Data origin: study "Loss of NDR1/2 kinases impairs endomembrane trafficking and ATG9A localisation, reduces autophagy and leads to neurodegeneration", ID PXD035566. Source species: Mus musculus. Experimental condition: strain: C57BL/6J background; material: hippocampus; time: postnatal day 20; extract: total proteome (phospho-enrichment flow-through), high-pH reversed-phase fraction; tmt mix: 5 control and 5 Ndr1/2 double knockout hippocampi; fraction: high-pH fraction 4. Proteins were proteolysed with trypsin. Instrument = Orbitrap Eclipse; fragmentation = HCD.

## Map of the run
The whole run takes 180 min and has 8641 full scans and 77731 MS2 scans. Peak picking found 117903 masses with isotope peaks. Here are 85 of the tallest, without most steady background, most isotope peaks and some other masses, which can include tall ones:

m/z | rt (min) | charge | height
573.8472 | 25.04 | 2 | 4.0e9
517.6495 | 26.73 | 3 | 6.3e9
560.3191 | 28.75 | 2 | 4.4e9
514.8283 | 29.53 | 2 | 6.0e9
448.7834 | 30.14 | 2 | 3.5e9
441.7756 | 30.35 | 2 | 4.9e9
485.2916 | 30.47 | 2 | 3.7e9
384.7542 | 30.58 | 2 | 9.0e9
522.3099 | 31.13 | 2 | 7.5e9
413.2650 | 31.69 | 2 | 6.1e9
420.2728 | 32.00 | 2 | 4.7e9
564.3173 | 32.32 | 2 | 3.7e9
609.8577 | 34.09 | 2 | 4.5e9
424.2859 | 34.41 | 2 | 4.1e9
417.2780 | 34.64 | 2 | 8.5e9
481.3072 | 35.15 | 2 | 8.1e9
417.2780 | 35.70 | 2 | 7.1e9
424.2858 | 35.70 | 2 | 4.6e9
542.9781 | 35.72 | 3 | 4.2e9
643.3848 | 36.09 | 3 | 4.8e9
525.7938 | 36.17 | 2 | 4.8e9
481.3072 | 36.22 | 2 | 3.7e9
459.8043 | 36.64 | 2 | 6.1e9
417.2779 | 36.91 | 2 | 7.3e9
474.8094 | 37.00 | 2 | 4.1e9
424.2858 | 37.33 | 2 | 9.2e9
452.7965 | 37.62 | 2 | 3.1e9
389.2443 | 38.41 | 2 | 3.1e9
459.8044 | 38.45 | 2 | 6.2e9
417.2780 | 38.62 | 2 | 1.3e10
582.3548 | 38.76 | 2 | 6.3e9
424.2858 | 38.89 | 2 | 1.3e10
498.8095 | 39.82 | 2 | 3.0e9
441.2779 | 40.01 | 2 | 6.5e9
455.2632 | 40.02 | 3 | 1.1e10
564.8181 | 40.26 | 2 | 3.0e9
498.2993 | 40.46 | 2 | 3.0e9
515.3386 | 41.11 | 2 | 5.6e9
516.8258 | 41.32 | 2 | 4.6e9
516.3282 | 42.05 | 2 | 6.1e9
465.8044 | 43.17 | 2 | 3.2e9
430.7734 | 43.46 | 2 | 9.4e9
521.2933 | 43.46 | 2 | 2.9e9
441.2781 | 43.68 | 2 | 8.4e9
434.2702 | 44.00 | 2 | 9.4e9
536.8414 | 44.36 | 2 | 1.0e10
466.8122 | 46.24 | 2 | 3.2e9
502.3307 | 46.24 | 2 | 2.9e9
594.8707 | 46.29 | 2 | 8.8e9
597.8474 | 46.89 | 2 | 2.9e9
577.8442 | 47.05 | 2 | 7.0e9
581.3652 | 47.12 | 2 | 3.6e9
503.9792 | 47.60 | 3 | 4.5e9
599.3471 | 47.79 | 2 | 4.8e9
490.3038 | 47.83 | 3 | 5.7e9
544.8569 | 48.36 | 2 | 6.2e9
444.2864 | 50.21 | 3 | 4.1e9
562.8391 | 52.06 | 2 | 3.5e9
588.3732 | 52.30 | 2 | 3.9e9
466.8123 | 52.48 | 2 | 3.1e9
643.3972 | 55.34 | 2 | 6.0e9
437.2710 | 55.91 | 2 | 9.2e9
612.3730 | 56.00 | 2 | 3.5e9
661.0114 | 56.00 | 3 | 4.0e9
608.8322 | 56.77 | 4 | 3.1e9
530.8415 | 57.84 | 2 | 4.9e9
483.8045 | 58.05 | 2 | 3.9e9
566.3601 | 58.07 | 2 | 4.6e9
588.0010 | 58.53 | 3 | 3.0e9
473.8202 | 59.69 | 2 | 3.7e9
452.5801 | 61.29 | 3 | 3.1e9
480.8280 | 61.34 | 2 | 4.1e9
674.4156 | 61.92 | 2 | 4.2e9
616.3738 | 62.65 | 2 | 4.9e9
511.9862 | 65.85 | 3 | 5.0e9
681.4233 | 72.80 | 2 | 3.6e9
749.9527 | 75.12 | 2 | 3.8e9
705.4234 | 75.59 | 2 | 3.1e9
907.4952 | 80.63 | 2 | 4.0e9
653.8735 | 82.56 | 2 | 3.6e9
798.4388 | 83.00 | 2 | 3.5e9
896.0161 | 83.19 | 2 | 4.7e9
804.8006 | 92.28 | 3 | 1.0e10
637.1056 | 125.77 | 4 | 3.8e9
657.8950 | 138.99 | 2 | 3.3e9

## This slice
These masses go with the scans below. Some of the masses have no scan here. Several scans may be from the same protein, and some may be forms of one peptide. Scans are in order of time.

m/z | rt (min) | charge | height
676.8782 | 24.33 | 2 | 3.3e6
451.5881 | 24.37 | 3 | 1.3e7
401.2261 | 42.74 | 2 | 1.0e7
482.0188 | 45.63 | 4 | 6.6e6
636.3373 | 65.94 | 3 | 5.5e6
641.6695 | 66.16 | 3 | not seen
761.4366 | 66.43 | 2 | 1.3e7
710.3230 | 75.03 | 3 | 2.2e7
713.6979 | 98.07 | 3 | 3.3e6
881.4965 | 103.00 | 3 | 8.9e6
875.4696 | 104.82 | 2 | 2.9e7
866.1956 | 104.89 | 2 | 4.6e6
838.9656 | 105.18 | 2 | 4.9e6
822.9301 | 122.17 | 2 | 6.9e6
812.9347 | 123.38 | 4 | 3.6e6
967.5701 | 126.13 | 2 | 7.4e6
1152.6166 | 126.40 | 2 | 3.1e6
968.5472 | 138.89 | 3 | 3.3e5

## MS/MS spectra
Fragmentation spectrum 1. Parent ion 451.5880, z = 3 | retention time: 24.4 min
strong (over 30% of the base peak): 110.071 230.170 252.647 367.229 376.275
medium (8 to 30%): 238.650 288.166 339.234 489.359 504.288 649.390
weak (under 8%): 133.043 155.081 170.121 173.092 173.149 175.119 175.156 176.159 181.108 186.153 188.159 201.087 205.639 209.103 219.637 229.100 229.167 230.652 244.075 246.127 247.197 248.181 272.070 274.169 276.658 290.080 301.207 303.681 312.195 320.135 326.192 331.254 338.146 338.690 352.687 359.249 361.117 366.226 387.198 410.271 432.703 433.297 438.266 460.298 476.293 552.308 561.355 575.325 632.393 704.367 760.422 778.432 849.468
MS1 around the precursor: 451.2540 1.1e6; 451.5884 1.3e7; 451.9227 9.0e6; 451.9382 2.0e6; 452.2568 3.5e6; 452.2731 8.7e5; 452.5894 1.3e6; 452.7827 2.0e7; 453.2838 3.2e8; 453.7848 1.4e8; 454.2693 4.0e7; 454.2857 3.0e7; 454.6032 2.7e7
Peptide: (tmt)-HHAEC(cam)LK(tmt) - near certain
Fragment assignments:
ion	m/z
Imm-H	110.071
Imm-C(cam)	133.043
AE-CO internal	173.092
HA-CO internal	181.108
AE internal	201.087
HA internal	209.103
cleaved tag	230.170
b2(2+)	252.647
EC(cam)-H2O internal	272.070
b3(2+)	288.166
EC(cam) internal	290.080
HAE-H2O internal	320.135
HAE internal	338.146
a1	339.234
b4(2+)	352.687
y1-NH3	359.249
AEC(cam) internal	361.117
b1	367.229
y1	376.275
b5(2+)	432.703
a2	476.293
y2	489.359
b2	504.288
b3	575.325
y3	649.390
b4	704.367
y4-H2O	760.422
y4	778.432
y5	849.468

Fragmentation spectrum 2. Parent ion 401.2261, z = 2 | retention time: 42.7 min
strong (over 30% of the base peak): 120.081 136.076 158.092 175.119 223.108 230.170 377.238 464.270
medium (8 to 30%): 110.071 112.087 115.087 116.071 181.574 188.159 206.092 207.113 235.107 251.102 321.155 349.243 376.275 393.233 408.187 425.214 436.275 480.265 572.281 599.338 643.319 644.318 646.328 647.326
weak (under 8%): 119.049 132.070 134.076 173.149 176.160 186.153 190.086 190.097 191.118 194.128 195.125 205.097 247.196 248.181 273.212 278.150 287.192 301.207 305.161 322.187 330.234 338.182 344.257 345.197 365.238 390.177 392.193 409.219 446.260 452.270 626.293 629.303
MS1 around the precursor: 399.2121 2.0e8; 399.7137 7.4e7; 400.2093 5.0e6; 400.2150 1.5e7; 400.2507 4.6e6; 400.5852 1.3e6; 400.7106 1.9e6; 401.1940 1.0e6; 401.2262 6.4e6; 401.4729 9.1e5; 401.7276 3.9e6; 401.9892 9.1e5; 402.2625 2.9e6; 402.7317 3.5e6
Peptide: unassigned

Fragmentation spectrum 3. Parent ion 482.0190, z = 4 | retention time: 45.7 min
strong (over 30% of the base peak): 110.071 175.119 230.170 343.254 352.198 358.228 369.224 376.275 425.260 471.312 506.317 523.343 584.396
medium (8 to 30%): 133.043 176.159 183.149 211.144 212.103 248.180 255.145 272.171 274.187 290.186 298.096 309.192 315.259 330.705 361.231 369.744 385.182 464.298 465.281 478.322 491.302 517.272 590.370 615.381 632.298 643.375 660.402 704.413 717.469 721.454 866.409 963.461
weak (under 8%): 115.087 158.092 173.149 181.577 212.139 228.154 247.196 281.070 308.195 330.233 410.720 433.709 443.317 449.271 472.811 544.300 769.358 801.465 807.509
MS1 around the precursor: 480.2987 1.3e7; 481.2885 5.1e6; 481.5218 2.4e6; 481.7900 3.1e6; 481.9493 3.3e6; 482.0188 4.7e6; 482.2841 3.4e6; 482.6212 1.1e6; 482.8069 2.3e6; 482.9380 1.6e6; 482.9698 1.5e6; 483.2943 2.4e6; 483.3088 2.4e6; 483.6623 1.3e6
Peptide: (tmt)-QLLHQLPPHDNEVR - near certain
Fragment assignments:
ion	m/z
Imm-H	110.071
y1-NH3	158.092
y1	175.119
cleaved tag	230.170
y2	274.187
LPP internal	308.195
a1	330.233
b1	358.228
b4(2+)	361.231
y6(2+)	385.182
b5(2+)	425.260
y7(2+)	433.709
a2	443.317
b2	471.312
y4	517.272
b3	584.396
y5	632.298
b4	721.454
y6	769.358
y7	866.409
y8	963.461
Probably co-isolated: (tmt)-IYHPNVDK(tmt), 3+, precursor 481.95. Ions: y1 376.275, y2 491.302, b2 506.317, y3 590.370, b3 643.375, y4 704.413, y5 801.465

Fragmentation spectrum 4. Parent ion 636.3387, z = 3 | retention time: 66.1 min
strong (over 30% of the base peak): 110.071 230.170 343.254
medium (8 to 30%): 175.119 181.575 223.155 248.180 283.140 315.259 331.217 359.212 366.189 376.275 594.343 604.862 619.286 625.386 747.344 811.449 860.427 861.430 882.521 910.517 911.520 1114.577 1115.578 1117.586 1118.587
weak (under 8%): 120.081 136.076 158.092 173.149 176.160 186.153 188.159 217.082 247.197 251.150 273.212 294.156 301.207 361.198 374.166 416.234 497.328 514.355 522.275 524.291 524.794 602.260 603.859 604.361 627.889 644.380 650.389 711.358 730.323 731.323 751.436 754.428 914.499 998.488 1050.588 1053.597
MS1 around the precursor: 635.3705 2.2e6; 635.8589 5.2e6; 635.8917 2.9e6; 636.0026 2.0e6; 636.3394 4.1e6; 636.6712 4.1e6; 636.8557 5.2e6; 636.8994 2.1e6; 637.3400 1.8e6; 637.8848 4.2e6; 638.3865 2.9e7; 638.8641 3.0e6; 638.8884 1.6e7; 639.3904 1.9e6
Peptide: (tmt)-LPGQEGVHIQPMSER - near certain
Fragment assignments:
ion	m/z
Imm-H	110.071
y1-NH3	158.092
y1	175.119
cleaved tag	230.170
PGQ internal	283.140
GVH internal	294.156
a1	315.259
b1	343.254
y3-NH3	374.166
b3	497.328
b8(2+)	524.291
y5-NH3	602.260
y5	619.286
b4	625.386
y6-NH3	730.323
y6	747.344
b5	754.428
b6	811.449
y7	860.427
a7	882.521
b7	910.517
b7+i	911.520

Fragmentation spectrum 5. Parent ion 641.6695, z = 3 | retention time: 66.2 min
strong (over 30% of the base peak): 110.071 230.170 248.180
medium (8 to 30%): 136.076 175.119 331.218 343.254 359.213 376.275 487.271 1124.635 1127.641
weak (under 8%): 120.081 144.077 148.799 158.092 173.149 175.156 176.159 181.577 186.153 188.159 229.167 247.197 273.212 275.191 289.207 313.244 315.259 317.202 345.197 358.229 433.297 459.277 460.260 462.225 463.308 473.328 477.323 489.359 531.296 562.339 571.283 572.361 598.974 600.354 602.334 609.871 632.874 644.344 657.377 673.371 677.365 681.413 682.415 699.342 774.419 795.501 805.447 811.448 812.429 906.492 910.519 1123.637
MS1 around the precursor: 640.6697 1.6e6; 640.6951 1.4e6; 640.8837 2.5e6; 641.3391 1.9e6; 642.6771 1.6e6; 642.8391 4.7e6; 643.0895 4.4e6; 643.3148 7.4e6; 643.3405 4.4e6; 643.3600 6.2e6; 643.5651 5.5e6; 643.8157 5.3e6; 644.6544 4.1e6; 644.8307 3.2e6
Relative to scan 4, the neutral mass is about 15.99 Da heavier. The peaks in common include scan 4's b1, b6, b7 and y1.
Peptide: (tmt)-LPGQEGVHIQPM(ox)SER - toss-up / (tmt)-EAAVSHAGSMHRERR - long shot
Fragment assignments, assuming the first:
ion	m/z
Imm-H	110.071
y1-NH3	158.092
y1	175.119
cleaved tag	230.170
a1	315.259
b1	343.254
y5-CH4SO	571.283
y6-CH4SO	699.342
b6	811.448
y7-CH4SO	812.429
b7	910.519

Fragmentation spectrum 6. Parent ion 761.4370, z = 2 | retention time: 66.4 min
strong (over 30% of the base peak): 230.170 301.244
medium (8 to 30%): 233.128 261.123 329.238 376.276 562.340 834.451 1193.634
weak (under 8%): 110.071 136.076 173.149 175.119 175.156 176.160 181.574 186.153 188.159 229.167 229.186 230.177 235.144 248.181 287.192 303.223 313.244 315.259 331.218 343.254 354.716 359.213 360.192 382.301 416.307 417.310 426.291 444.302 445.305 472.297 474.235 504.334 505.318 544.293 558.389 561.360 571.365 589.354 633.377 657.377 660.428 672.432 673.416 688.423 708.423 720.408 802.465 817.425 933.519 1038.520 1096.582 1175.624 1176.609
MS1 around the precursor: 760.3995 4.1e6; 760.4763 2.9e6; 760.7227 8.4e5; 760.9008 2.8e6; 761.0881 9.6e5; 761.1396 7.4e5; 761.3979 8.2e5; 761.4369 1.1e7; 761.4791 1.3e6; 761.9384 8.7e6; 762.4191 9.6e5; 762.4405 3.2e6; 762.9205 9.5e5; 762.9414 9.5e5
Peptide: (tmt)-VPYVNSAGEK(tmt) - near certain
Fragment assignments:
ion	m/z
Imm-Y	136.076
cleaved tag	230.170
PY-CO internal	233.128
PY internal	261.123
a1	301.244
b1	329.238
PYV internal	360.192
y1	376.276
b2	426.291
PYVN internal	474.235
y2	505.318
a3	561.360
y3	562.340
b3	589.354
y4	633.377
a4	660.428
b4	688.423
y5	720.408
b5	802.465
y6-NH3	817.425
y6	834.451
y7	933.519
y8	1096.582
y9-H2O	1175.624
y9-NH3	1176.609
y9	1193.634

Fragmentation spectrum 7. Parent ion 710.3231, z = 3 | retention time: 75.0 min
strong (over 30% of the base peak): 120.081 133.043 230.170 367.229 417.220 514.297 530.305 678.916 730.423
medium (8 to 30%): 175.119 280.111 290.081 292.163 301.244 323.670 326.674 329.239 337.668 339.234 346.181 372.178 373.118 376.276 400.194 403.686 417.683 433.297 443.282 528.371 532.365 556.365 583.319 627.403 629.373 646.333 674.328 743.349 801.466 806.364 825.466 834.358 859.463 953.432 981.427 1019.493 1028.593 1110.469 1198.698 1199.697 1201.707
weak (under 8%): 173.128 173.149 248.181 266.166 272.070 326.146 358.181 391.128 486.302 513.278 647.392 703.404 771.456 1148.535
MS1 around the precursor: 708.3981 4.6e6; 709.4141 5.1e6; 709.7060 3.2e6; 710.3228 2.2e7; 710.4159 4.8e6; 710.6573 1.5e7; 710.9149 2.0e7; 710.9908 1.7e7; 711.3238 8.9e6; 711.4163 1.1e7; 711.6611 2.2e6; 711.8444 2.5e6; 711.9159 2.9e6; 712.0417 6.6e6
Peptide: (tmt)-HFC(cam)C(cam)FEC(cam)ETVLGGQR - near certain
Fragment assignments:
ion	m/z
Imm-F	120.081
Imm-C(cam)	133.043
y1	175.119
cleaved tag	230.170
EC(cam)-H2O internal	272.070
EC(cam) internal	290.081
b3(2+)	337.668
a1	339.234
b1	367.229
C(cam)ET-H2O internal	373.118
C(cam)ET internal	391.128
y4-NH3	400.194
y4	417.220
b4(2+)	417.683
a2	486.302
y5-NH3	513.278
b2	514.297
y5	530.305
y6	629.373
a3	646.333
b3	674.328
y7	730.423
a4	806.364
b4	834.358
y8	859.463
a5	953.432
b5	981.427
y9	1019.493
b6	1110.469
y10	1148.535
Probably co-isolated: (tmt)-VNLAM(ox)DVGK(tmt), 2+, precursor 710.91. Ions: y1 376.276, y2 433.297, b2 443.282, y3 532.365, b3 556.365, b4 627.403, y4 647.392

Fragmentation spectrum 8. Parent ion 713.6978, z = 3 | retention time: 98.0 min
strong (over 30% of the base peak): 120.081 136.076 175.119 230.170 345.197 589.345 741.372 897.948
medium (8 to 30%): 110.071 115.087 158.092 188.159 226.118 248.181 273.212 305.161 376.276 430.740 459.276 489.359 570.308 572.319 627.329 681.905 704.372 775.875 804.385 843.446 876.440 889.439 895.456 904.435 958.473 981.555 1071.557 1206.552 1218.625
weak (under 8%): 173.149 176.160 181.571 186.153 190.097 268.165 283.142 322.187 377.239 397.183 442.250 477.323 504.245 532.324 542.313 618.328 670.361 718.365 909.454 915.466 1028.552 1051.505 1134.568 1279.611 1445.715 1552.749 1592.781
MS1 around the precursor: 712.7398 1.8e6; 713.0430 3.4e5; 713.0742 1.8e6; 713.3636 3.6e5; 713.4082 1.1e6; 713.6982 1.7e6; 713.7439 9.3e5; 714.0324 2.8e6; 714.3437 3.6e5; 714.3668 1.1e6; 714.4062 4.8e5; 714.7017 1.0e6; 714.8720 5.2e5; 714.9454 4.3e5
Peptide: (tmt)-DPQGNYFIDRDGPLFR - near certain
Fragment assignments:
ion	m/z
Imm-F	120.081
Imm-Y	136.076
y1-NH3	158.092
y1	175.119
PQ internal	226.118
cleaved tag	230.170
GPL internal	268.165
PQG internal	283.142
y2-NH3	305.161
y2	322.187
b1	345.197
PQGN internal	397.183
y7(2+)	430.740
b2	442.250
y4	532.324
a3	542.313
b3	570.308
y5-NH3	572.319
y5	589.345
y10(2+)	618.328
b4	627.329
y6	704.372
b10(2+)	718.365
b5	741.372
b11(2+)	775.875
b12(2+)	804.385
y7-NH3	843.446
a6	876.440
y15-NH3(2+)	889.439
y15(2+)	897.948
b6	904.435
b14(2+)	909.454
y8-NH3	958.473
b7	1051.505
y9-NH3	1071.557
y10-NH3	1218.625
b9	1279.611
y13-NH3	1552.749

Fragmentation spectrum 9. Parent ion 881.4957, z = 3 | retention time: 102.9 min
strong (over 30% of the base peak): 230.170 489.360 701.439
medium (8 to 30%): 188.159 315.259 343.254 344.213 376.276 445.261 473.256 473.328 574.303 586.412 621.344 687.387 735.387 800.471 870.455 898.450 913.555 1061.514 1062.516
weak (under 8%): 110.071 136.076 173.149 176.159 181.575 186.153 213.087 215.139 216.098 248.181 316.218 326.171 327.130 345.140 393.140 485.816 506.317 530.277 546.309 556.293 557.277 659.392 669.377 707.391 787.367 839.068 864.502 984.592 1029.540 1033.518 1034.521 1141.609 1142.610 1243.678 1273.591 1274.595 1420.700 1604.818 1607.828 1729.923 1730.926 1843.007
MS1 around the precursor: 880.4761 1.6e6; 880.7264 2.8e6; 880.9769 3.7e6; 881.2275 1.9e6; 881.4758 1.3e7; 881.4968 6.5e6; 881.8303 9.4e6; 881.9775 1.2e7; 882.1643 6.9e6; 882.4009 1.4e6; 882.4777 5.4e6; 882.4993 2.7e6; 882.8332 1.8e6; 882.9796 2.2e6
Peptide: (tmt)-NETIILANTENTELRDLPK(tmt) - near certain
Fragment assignments:
ion	m/z
cleaved tag	230.170
a1	316.218
DLP internal	326.171
NTE-H2O internal	327.130
b1	344.213
NTE internal	345.140
y1	376.276
a2	445.261
b2	473.256
y2	473.328
y6(2+)	485.816
a3	546.309
b3-H2O	556.293
b3-NH3	557.277
b3	574.303
y3	586.412
a4	659.392
b4-H2O	669.377
b4	687.387
y4	701.439
b5	800.471
b6	913.555
b7	984.592
y13	1729.923
y13+i	1730.926
y14	1843.007
Probably co-isolated: (tmt)-IYDNYYPDLK(tmt), 2+, precursor 881.48. Ions: y2 489.360, b2 506.317, b3 621.344, b4 735.387, y5 864.502, b5 898.450, b6 1061.514, y7 1141.609, b8 1273.591

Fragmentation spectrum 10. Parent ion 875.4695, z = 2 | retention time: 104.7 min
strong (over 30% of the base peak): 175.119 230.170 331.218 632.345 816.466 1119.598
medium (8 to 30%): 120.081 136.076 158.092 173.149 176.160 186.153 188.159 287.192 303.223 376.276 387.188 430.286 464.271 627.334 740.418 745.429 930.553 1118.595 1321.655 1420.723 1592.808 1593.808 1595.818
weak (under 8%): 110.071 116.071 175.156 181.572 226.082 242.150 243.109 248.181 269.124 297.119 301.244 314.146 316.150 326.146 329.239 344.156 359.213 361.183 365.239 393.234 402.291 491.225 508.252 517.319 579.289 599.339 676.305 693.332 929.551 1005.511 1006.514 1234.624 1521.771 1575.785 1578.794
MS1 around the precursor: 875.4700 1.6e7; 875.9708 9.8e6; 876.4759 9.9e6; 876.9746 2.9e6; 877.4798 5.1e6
Peptide: (tmt)-TVSDLALQNAFGER - near certain
Fragment assignments:
ion	m/z
Imm-F	120.081
y1-NH3	158.092
y1	175.119
cleaved tag	230.170
LQ internal	242.150
QN internal	243.109
a1	303.223
QNA internal	314.146
SDL internal	316.150
b1	331.218
y3-NH3	344.156
y3	361.183
SDLA internal	387.188
a2	402.291
b2	430.286
y4-NH3	491.225
y4	508.252
b3	517.319
y5	579.289
b4	632.345
y6-NH3	676.305
y6	693.332
b5	745.429
b6	816.466
b7	929.551
y9	1005.511
y10	1118.595

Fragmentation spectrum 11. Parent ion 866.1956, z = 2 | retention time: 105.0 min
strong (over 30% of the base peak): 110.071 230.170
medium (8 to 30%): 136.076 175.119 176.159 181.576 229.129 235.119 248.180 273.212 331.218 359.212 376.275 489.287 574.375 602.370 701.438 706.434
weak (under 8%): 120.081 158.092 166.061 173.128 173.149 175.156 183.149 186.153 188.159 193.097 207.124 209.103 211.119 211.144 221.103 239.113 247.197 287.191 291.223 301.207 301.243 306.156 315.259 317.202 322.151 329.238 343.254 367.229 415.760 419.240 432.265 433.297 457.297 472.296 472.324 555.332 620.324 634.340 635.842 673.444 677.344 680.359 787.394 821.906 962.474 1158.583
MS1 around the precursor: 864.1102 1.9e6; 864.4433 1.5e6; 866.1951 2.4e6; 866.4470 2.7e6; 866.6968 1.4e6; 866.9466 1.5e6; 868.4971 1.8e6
Peptide: no confident match

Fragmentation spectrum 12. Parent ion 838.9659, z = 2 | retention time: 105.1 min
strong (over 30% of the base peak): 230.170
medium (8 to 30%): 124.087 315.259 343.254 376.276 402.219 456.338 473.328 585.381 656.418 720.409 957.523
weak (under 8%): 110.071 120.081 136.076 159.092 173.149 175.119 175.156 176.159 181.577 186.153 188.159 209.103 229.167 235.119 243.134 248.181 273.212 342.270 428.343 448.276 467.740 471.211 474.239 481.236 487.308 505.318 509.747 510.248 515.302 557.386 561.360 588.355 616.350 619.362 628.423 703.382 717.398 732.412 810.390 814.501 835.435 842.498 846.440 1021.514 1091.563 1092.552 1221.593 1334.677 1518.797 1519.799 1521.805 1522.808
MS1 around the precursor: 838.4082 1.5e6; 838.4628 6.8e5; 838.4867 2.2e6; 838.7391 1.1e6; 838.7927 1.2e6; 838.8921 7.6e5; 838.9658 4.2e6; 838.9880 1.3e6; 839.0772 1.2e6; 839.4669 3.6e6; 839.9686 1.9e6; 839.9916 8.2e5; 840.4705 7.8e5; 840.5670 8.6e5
Peptide: (tmt)-ILEAWDTNEK(tmt) - near certain
Fragment assignments:
ion	m/z
Imm-W	159.092
cleaved tag	230.170
LE internal	243.134
a1	315.259
b1	343.254
y1	376.276
a2	428.343
b2	456.338
y2-H2O	487.308
y2	505.318
a3	557.386
b3	585.381
y3	619.362
a4	628.423
b4	656.418
y4-NH3	703.382
y4	720.409
a5	814.501
y5	835.435
b5	842.498
b6	957.523
y6	1021.514
y7	1092.552
y8	1221.593
y9	1334.677

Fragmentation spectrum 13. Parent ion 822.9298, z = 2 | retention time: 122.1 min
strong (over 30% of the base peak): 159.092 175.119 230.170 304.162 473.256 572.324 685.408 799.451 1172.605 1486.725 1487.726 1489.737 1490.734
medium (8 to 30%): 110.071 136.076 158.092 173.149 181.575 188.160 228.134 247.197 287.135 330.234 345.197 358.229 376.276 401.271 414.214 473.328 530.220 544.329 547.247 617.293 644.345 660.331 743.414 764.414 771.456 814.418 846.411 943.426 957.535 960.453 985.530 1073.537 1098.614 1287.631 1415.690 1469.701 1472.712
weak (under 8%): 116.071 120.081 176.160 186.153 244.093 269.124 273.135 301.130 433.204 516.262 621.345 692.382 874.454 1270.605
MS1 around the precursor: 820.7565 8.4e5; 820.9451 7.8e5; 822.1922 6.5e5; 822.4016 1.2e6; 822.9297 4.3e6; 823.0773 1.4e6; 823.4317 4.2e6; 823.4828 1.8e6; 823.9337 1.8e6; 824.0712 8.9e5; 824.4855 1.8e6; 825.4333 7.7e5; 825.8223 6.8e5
Peptide: (tmt)-QDVLNWLNEER - near certain
Fragment assignments:
ion	m/z
y1-NH3	158.092
Imm-W	159.092
y1	175.119
LN internal	228.134
cleaved tag	230.170
NE internal	244.093
NW-CO internal	273.135
y2-NH3	287.135
NW internal	301.130
y2	304.162
a1	330.234
b1	358.229
LNW internal	414.214
y3	433.204
b2	473.256
y4-NH3	530.220
a3	544.329
y4	547.247
b3	572.324
y5	660.331
b4	685.408
a5	771.456
b5	799.451
prec-NH3(2+)	814.418
y6	846.411
y7-NH3	943.426
a6	957.535
y7	960.453
b6	985.530
y8	1073.537
b7	1098.614
y9	1172.605
y10-NH3	1270.605
y10	1287.631

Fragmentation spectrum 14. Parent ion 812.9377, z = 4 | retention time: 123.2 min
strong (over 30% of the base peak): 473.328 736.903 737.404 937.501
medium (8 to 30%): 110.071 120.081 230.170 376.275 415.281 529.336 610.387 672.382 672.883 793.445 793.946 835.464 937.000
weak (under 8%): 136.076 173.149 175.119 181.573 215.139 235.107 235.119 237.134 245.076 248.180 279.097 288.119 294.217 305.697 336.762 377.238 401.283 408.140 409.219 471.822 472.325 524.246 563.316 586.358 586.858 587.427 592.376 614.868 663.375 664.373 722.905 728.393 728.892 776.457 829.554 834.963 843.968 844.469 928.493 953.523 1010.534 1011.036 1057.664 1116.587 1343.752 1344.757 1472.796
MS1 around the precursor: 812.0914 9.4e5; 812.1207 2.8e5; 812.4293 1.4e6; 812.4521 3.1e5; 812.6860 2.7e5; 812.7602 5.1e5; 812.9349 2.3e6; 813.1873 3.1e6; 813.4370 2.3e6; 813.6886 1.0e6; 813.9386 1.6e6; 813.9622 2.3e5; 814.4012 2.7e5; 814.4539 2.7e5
Peptide: (tmt)-K(tmt)IEIDNGDELTADFLYDEVHPK(tmt) - near certain
Fragment assignments:
ion	m/z
Imm-H	110.071
Imm-F	120.081
Imm-Y	136.076
LT internal	215.139
cleaved tag	230.170
HP internal	235.119
VH internal	237.134
DE internal	245.076
YD internal	279.097
TAD internal	288.119
b1(2+)	294.217
y3(2+)	305.697
y1	376.275
YDE internal	408.140
b3(2+)	415.281
b4(2+)	471.822
y2	473.328
b5(2+)	529.336
b6(2+)	586.358
b6(2+)+i	586.858
b1	587.427
y3-H2O	592.376
y3	610.387
b7(2+)	614.868
b8-H2O(2+)	663.375
b8(2+)	672.382
b8(2+)+i	672.883
b9-NH3(2+)	728.393
b9-NH3(2+)+i	728.892
b9(2+)	736.903
b9(2+)+i	737.404
b10(2+)	793.445
b10(2+)+i	793.946
b3	829.554
b11-H2O(2+)	834.963
b11-H2O(2+)+i	835.464
b11(2+)	843.968
b11(2+)+i	844.469
b13-NH3(2+)	928.493
b13(2+)	937.000
b13(2+)+i	937.501
y6	953.523
b14(2+)	1010.534
b14(2+)+i	1011.036
b5	1057.664
y7	1116.587
b8	1343.752
b8+i	1344.757
b9	1472.796

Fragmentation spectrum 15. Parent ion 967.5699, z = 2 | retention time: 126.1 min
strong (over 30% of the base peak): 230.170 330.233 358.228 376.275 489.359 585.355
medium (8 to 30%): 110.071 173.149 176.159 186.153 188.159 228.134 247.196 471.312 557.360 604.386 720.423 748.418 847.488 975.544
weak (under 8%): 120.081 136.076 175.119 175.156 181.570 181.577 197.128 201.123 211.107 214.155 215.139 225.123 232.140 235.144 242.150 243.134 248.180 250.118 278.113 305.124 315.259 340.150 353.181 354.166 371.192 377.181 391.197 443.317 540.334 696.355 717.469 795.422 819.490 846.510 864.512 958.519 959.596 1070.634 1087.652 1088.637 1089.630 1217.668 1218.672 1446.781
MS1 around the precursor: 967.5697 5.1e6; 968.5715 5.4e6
Peptide: (tmt)-QLNYVQLEIDIK(tmt) - near certain
Fragment assignments:
ion	m/z
Imm-Y	136.076
QL-CO internal	214.155
LE-CO internal	215.139
LE-H2O internal	225.123
LN internal	228.134
cleaved tag	230.170
QL internal	242.150
LE internal	243.134
NY-CO internal	250.118
NY internal	278.113
a1	330.233
QLE-H2O internal	353.181
b1	358.228
QLE internal	371.192
y1	376.275
NYV internal	377.181
LNY internal	391.197
a2	443.317
b2	471.312
y2	489.359
a3	557.360
b3	585.355
y3	604.386
y4	717.469
a4	720.423
b4	748.418
a5	819.490
y5	846.510
b5	847.488
b6-NH3	958.519
y6	959.596
b6	975.544
y7	1087.652
b7	1088.637
b8	1217.668

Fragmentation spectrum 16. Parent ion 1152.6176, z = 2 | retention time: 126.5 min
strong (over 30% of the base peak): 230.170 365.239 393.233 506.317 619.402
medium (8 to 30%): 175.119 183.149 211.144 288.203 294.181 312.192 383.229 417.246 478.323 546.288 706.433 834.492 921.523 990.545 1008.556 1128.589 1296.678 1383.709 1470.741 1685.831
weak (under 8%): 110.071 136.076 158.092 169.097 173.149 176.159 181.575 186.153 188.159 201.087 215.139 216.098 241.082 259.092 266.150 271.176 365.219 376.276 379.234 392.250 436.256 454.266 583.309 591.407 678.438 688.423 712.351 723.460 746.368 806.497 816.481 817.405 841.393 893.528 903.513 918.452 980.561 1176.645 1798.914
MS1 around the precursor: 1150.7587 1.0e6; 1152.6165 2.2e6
Peptide: (tmt)-YLLSQSSPAPLTAAEEELR - near certain
Fragment assignments:
ion	m/z
Imm-Y	136.076
y1-NH3	158.092
PA internal	169.097
y1	175.119
PL-CO internal	183.149
AE internal	201.087
PL internal	211.144
LT internal	215.139
SQ internal	216.098
cleaved tag	230.170
EE-H2O internal	241.082
EE internal	259.092
PAP internal	266.150
y2-NH3	271.176
y2	288.203
PLT-H2O internal	294.181
PLT internal	312.192
a1	365.239
PAPL internal	379.234
APLT internal	383.229
b1	393.233
y3	417.246
PLTAA internal	454.266
a2	478.323
b2	506.317
y4	546.288
PLTAAE internal	583.309
a3	591.407
b3	619.402
a4	678.438
b4-H2O	688.423
b4	706.433
y6	746.368
a5	806.497
b5-H2O	816.481
y7	817.405
b5	834.492
a6	893.528
b6-H2O	903.513
y8	918.452
b6	921.523
a7	980.561
b7-H2O	990.545
b7	1008.556
y10	1128.589
b9	1176.645
y12	1296.678
y13	1383.709
y14	1470.741
y16	1685.831
y17	1798.914

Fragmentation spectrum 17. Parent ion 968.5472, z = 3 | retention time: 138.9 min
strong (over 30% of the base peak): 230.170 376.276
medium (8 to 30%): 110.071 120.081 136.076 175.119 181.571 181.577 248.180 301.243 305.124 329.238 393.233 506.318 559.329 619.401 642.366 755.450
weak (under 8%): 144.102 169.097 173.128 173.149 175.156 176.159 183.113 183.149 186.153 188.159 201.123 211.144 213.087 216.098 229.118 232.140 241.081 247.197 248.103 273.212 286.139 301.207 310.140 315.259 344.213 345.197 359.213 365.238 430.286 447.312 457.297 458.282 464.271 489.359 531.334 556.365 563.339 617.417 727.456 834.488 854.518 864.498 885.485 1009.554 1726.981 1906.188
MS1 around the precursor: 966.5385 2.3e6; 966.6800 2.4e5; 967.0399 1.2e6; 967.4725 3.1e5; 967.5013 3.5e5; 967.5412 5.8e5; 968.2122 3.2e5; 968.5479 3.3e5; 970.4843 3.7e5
Peptide: (tmt)-YLLSQSSPAPLTAAEEELRQIK(tmt) selected as M+1 - very likely
Fragment assignments:
ion	m/z
Imm-Y	136.076
cleaved tag	230.170
a1	365.238
y1	376.276
b1	393.233
y2	489.359
b2	506.318
y3	617.417
b3	619.401
b5	834.488
y13	1726.981

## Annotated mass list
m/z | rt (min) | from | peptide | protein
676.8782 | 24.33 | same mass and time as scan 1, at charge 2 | (tmt)-HHAEC(cam)LK(tmt) | Prickle2
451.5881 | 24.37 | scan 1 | (tmt)-HHAEC(cam)LK(tmt) | Prickle2
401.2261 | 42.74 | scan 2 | unknown | -
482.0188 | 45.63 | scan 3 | (tmt)-QLLHQLPPHDNEVR | Prickle2
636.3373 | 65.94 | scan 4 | (tmt)-LPGQEGVHIQPMSER | Prickle2
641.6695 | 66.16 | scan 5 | (tmt)-LPGQEGVHIQPM(ox)SER (uncertain) | Prickle2, if the peptide is right
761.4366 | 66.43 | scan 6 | (tmt)-VPYVNSAGEK(tmt) | Prickle2
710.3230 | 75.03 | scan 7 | (tmt)-HFC(cam)C(cam)FEC(cam)ETVLGGQR | Prickle2
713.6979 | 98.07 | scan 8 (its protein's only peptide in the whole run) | (tmt)-DPQGNYFIDRDGPLFR | Kctd6 (rests on one peptide)
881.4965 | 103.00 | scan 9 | (tmt)-NETIILANTENTELRDLPK(tmt) | Twf1
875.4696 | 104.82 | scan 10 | (tmt)-TVSDLALQNAFGER | Prickle2
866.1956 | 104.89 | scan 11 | unknown | -
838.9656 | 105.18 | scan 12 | (tmt)-ILEAWDTNEK(tmt) | Ppp6r3
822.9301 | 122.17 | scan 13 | (tmt)-QDVLNWLNEER | Ppp6r3
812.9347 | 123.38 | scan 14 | (tmt)-K(tmt)IEIDNGDELTADFLYDEVHPK(tmt) | Twf1
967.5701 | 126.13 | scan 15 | (tmt)-QLNYVQLEIDIK(tmt) | Twf1
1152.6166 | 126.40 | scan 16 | (tmt)-YLLSQSSPAPLTAAEEELR | Twf1
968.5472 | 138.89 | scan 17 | (tmt)-YLLSQSSPAPLTAAEEELRQIK(tmt) selected as M+1 | Twf1

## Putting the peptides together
- Scans 1, 3, 4, 6, 7 and 10: 6 peptides of Prickle-like protein 2 (Prickle2, Q80Y24). These scans cover residues 61-70, 75-88, 186-192, 219-233, 655-669 and 752-765 of its 845 residues. Scan 5 may belong here too.
- Scans 9, 14, 15, 16 and 17: 5 peptides of Twinfilin-1 (Twf1, Q91YR1). These scans cover residues 137-158, 197-227 and 294-315 of its 350 residues.
- Scans 12 and 13: 2 peptides of Serine/threonine-protein phosphatase 6 regulatory subunit 3 (Ppp6r3, Q922D4). These scans cover residues 180-190 and 437-446 of its 844 residues.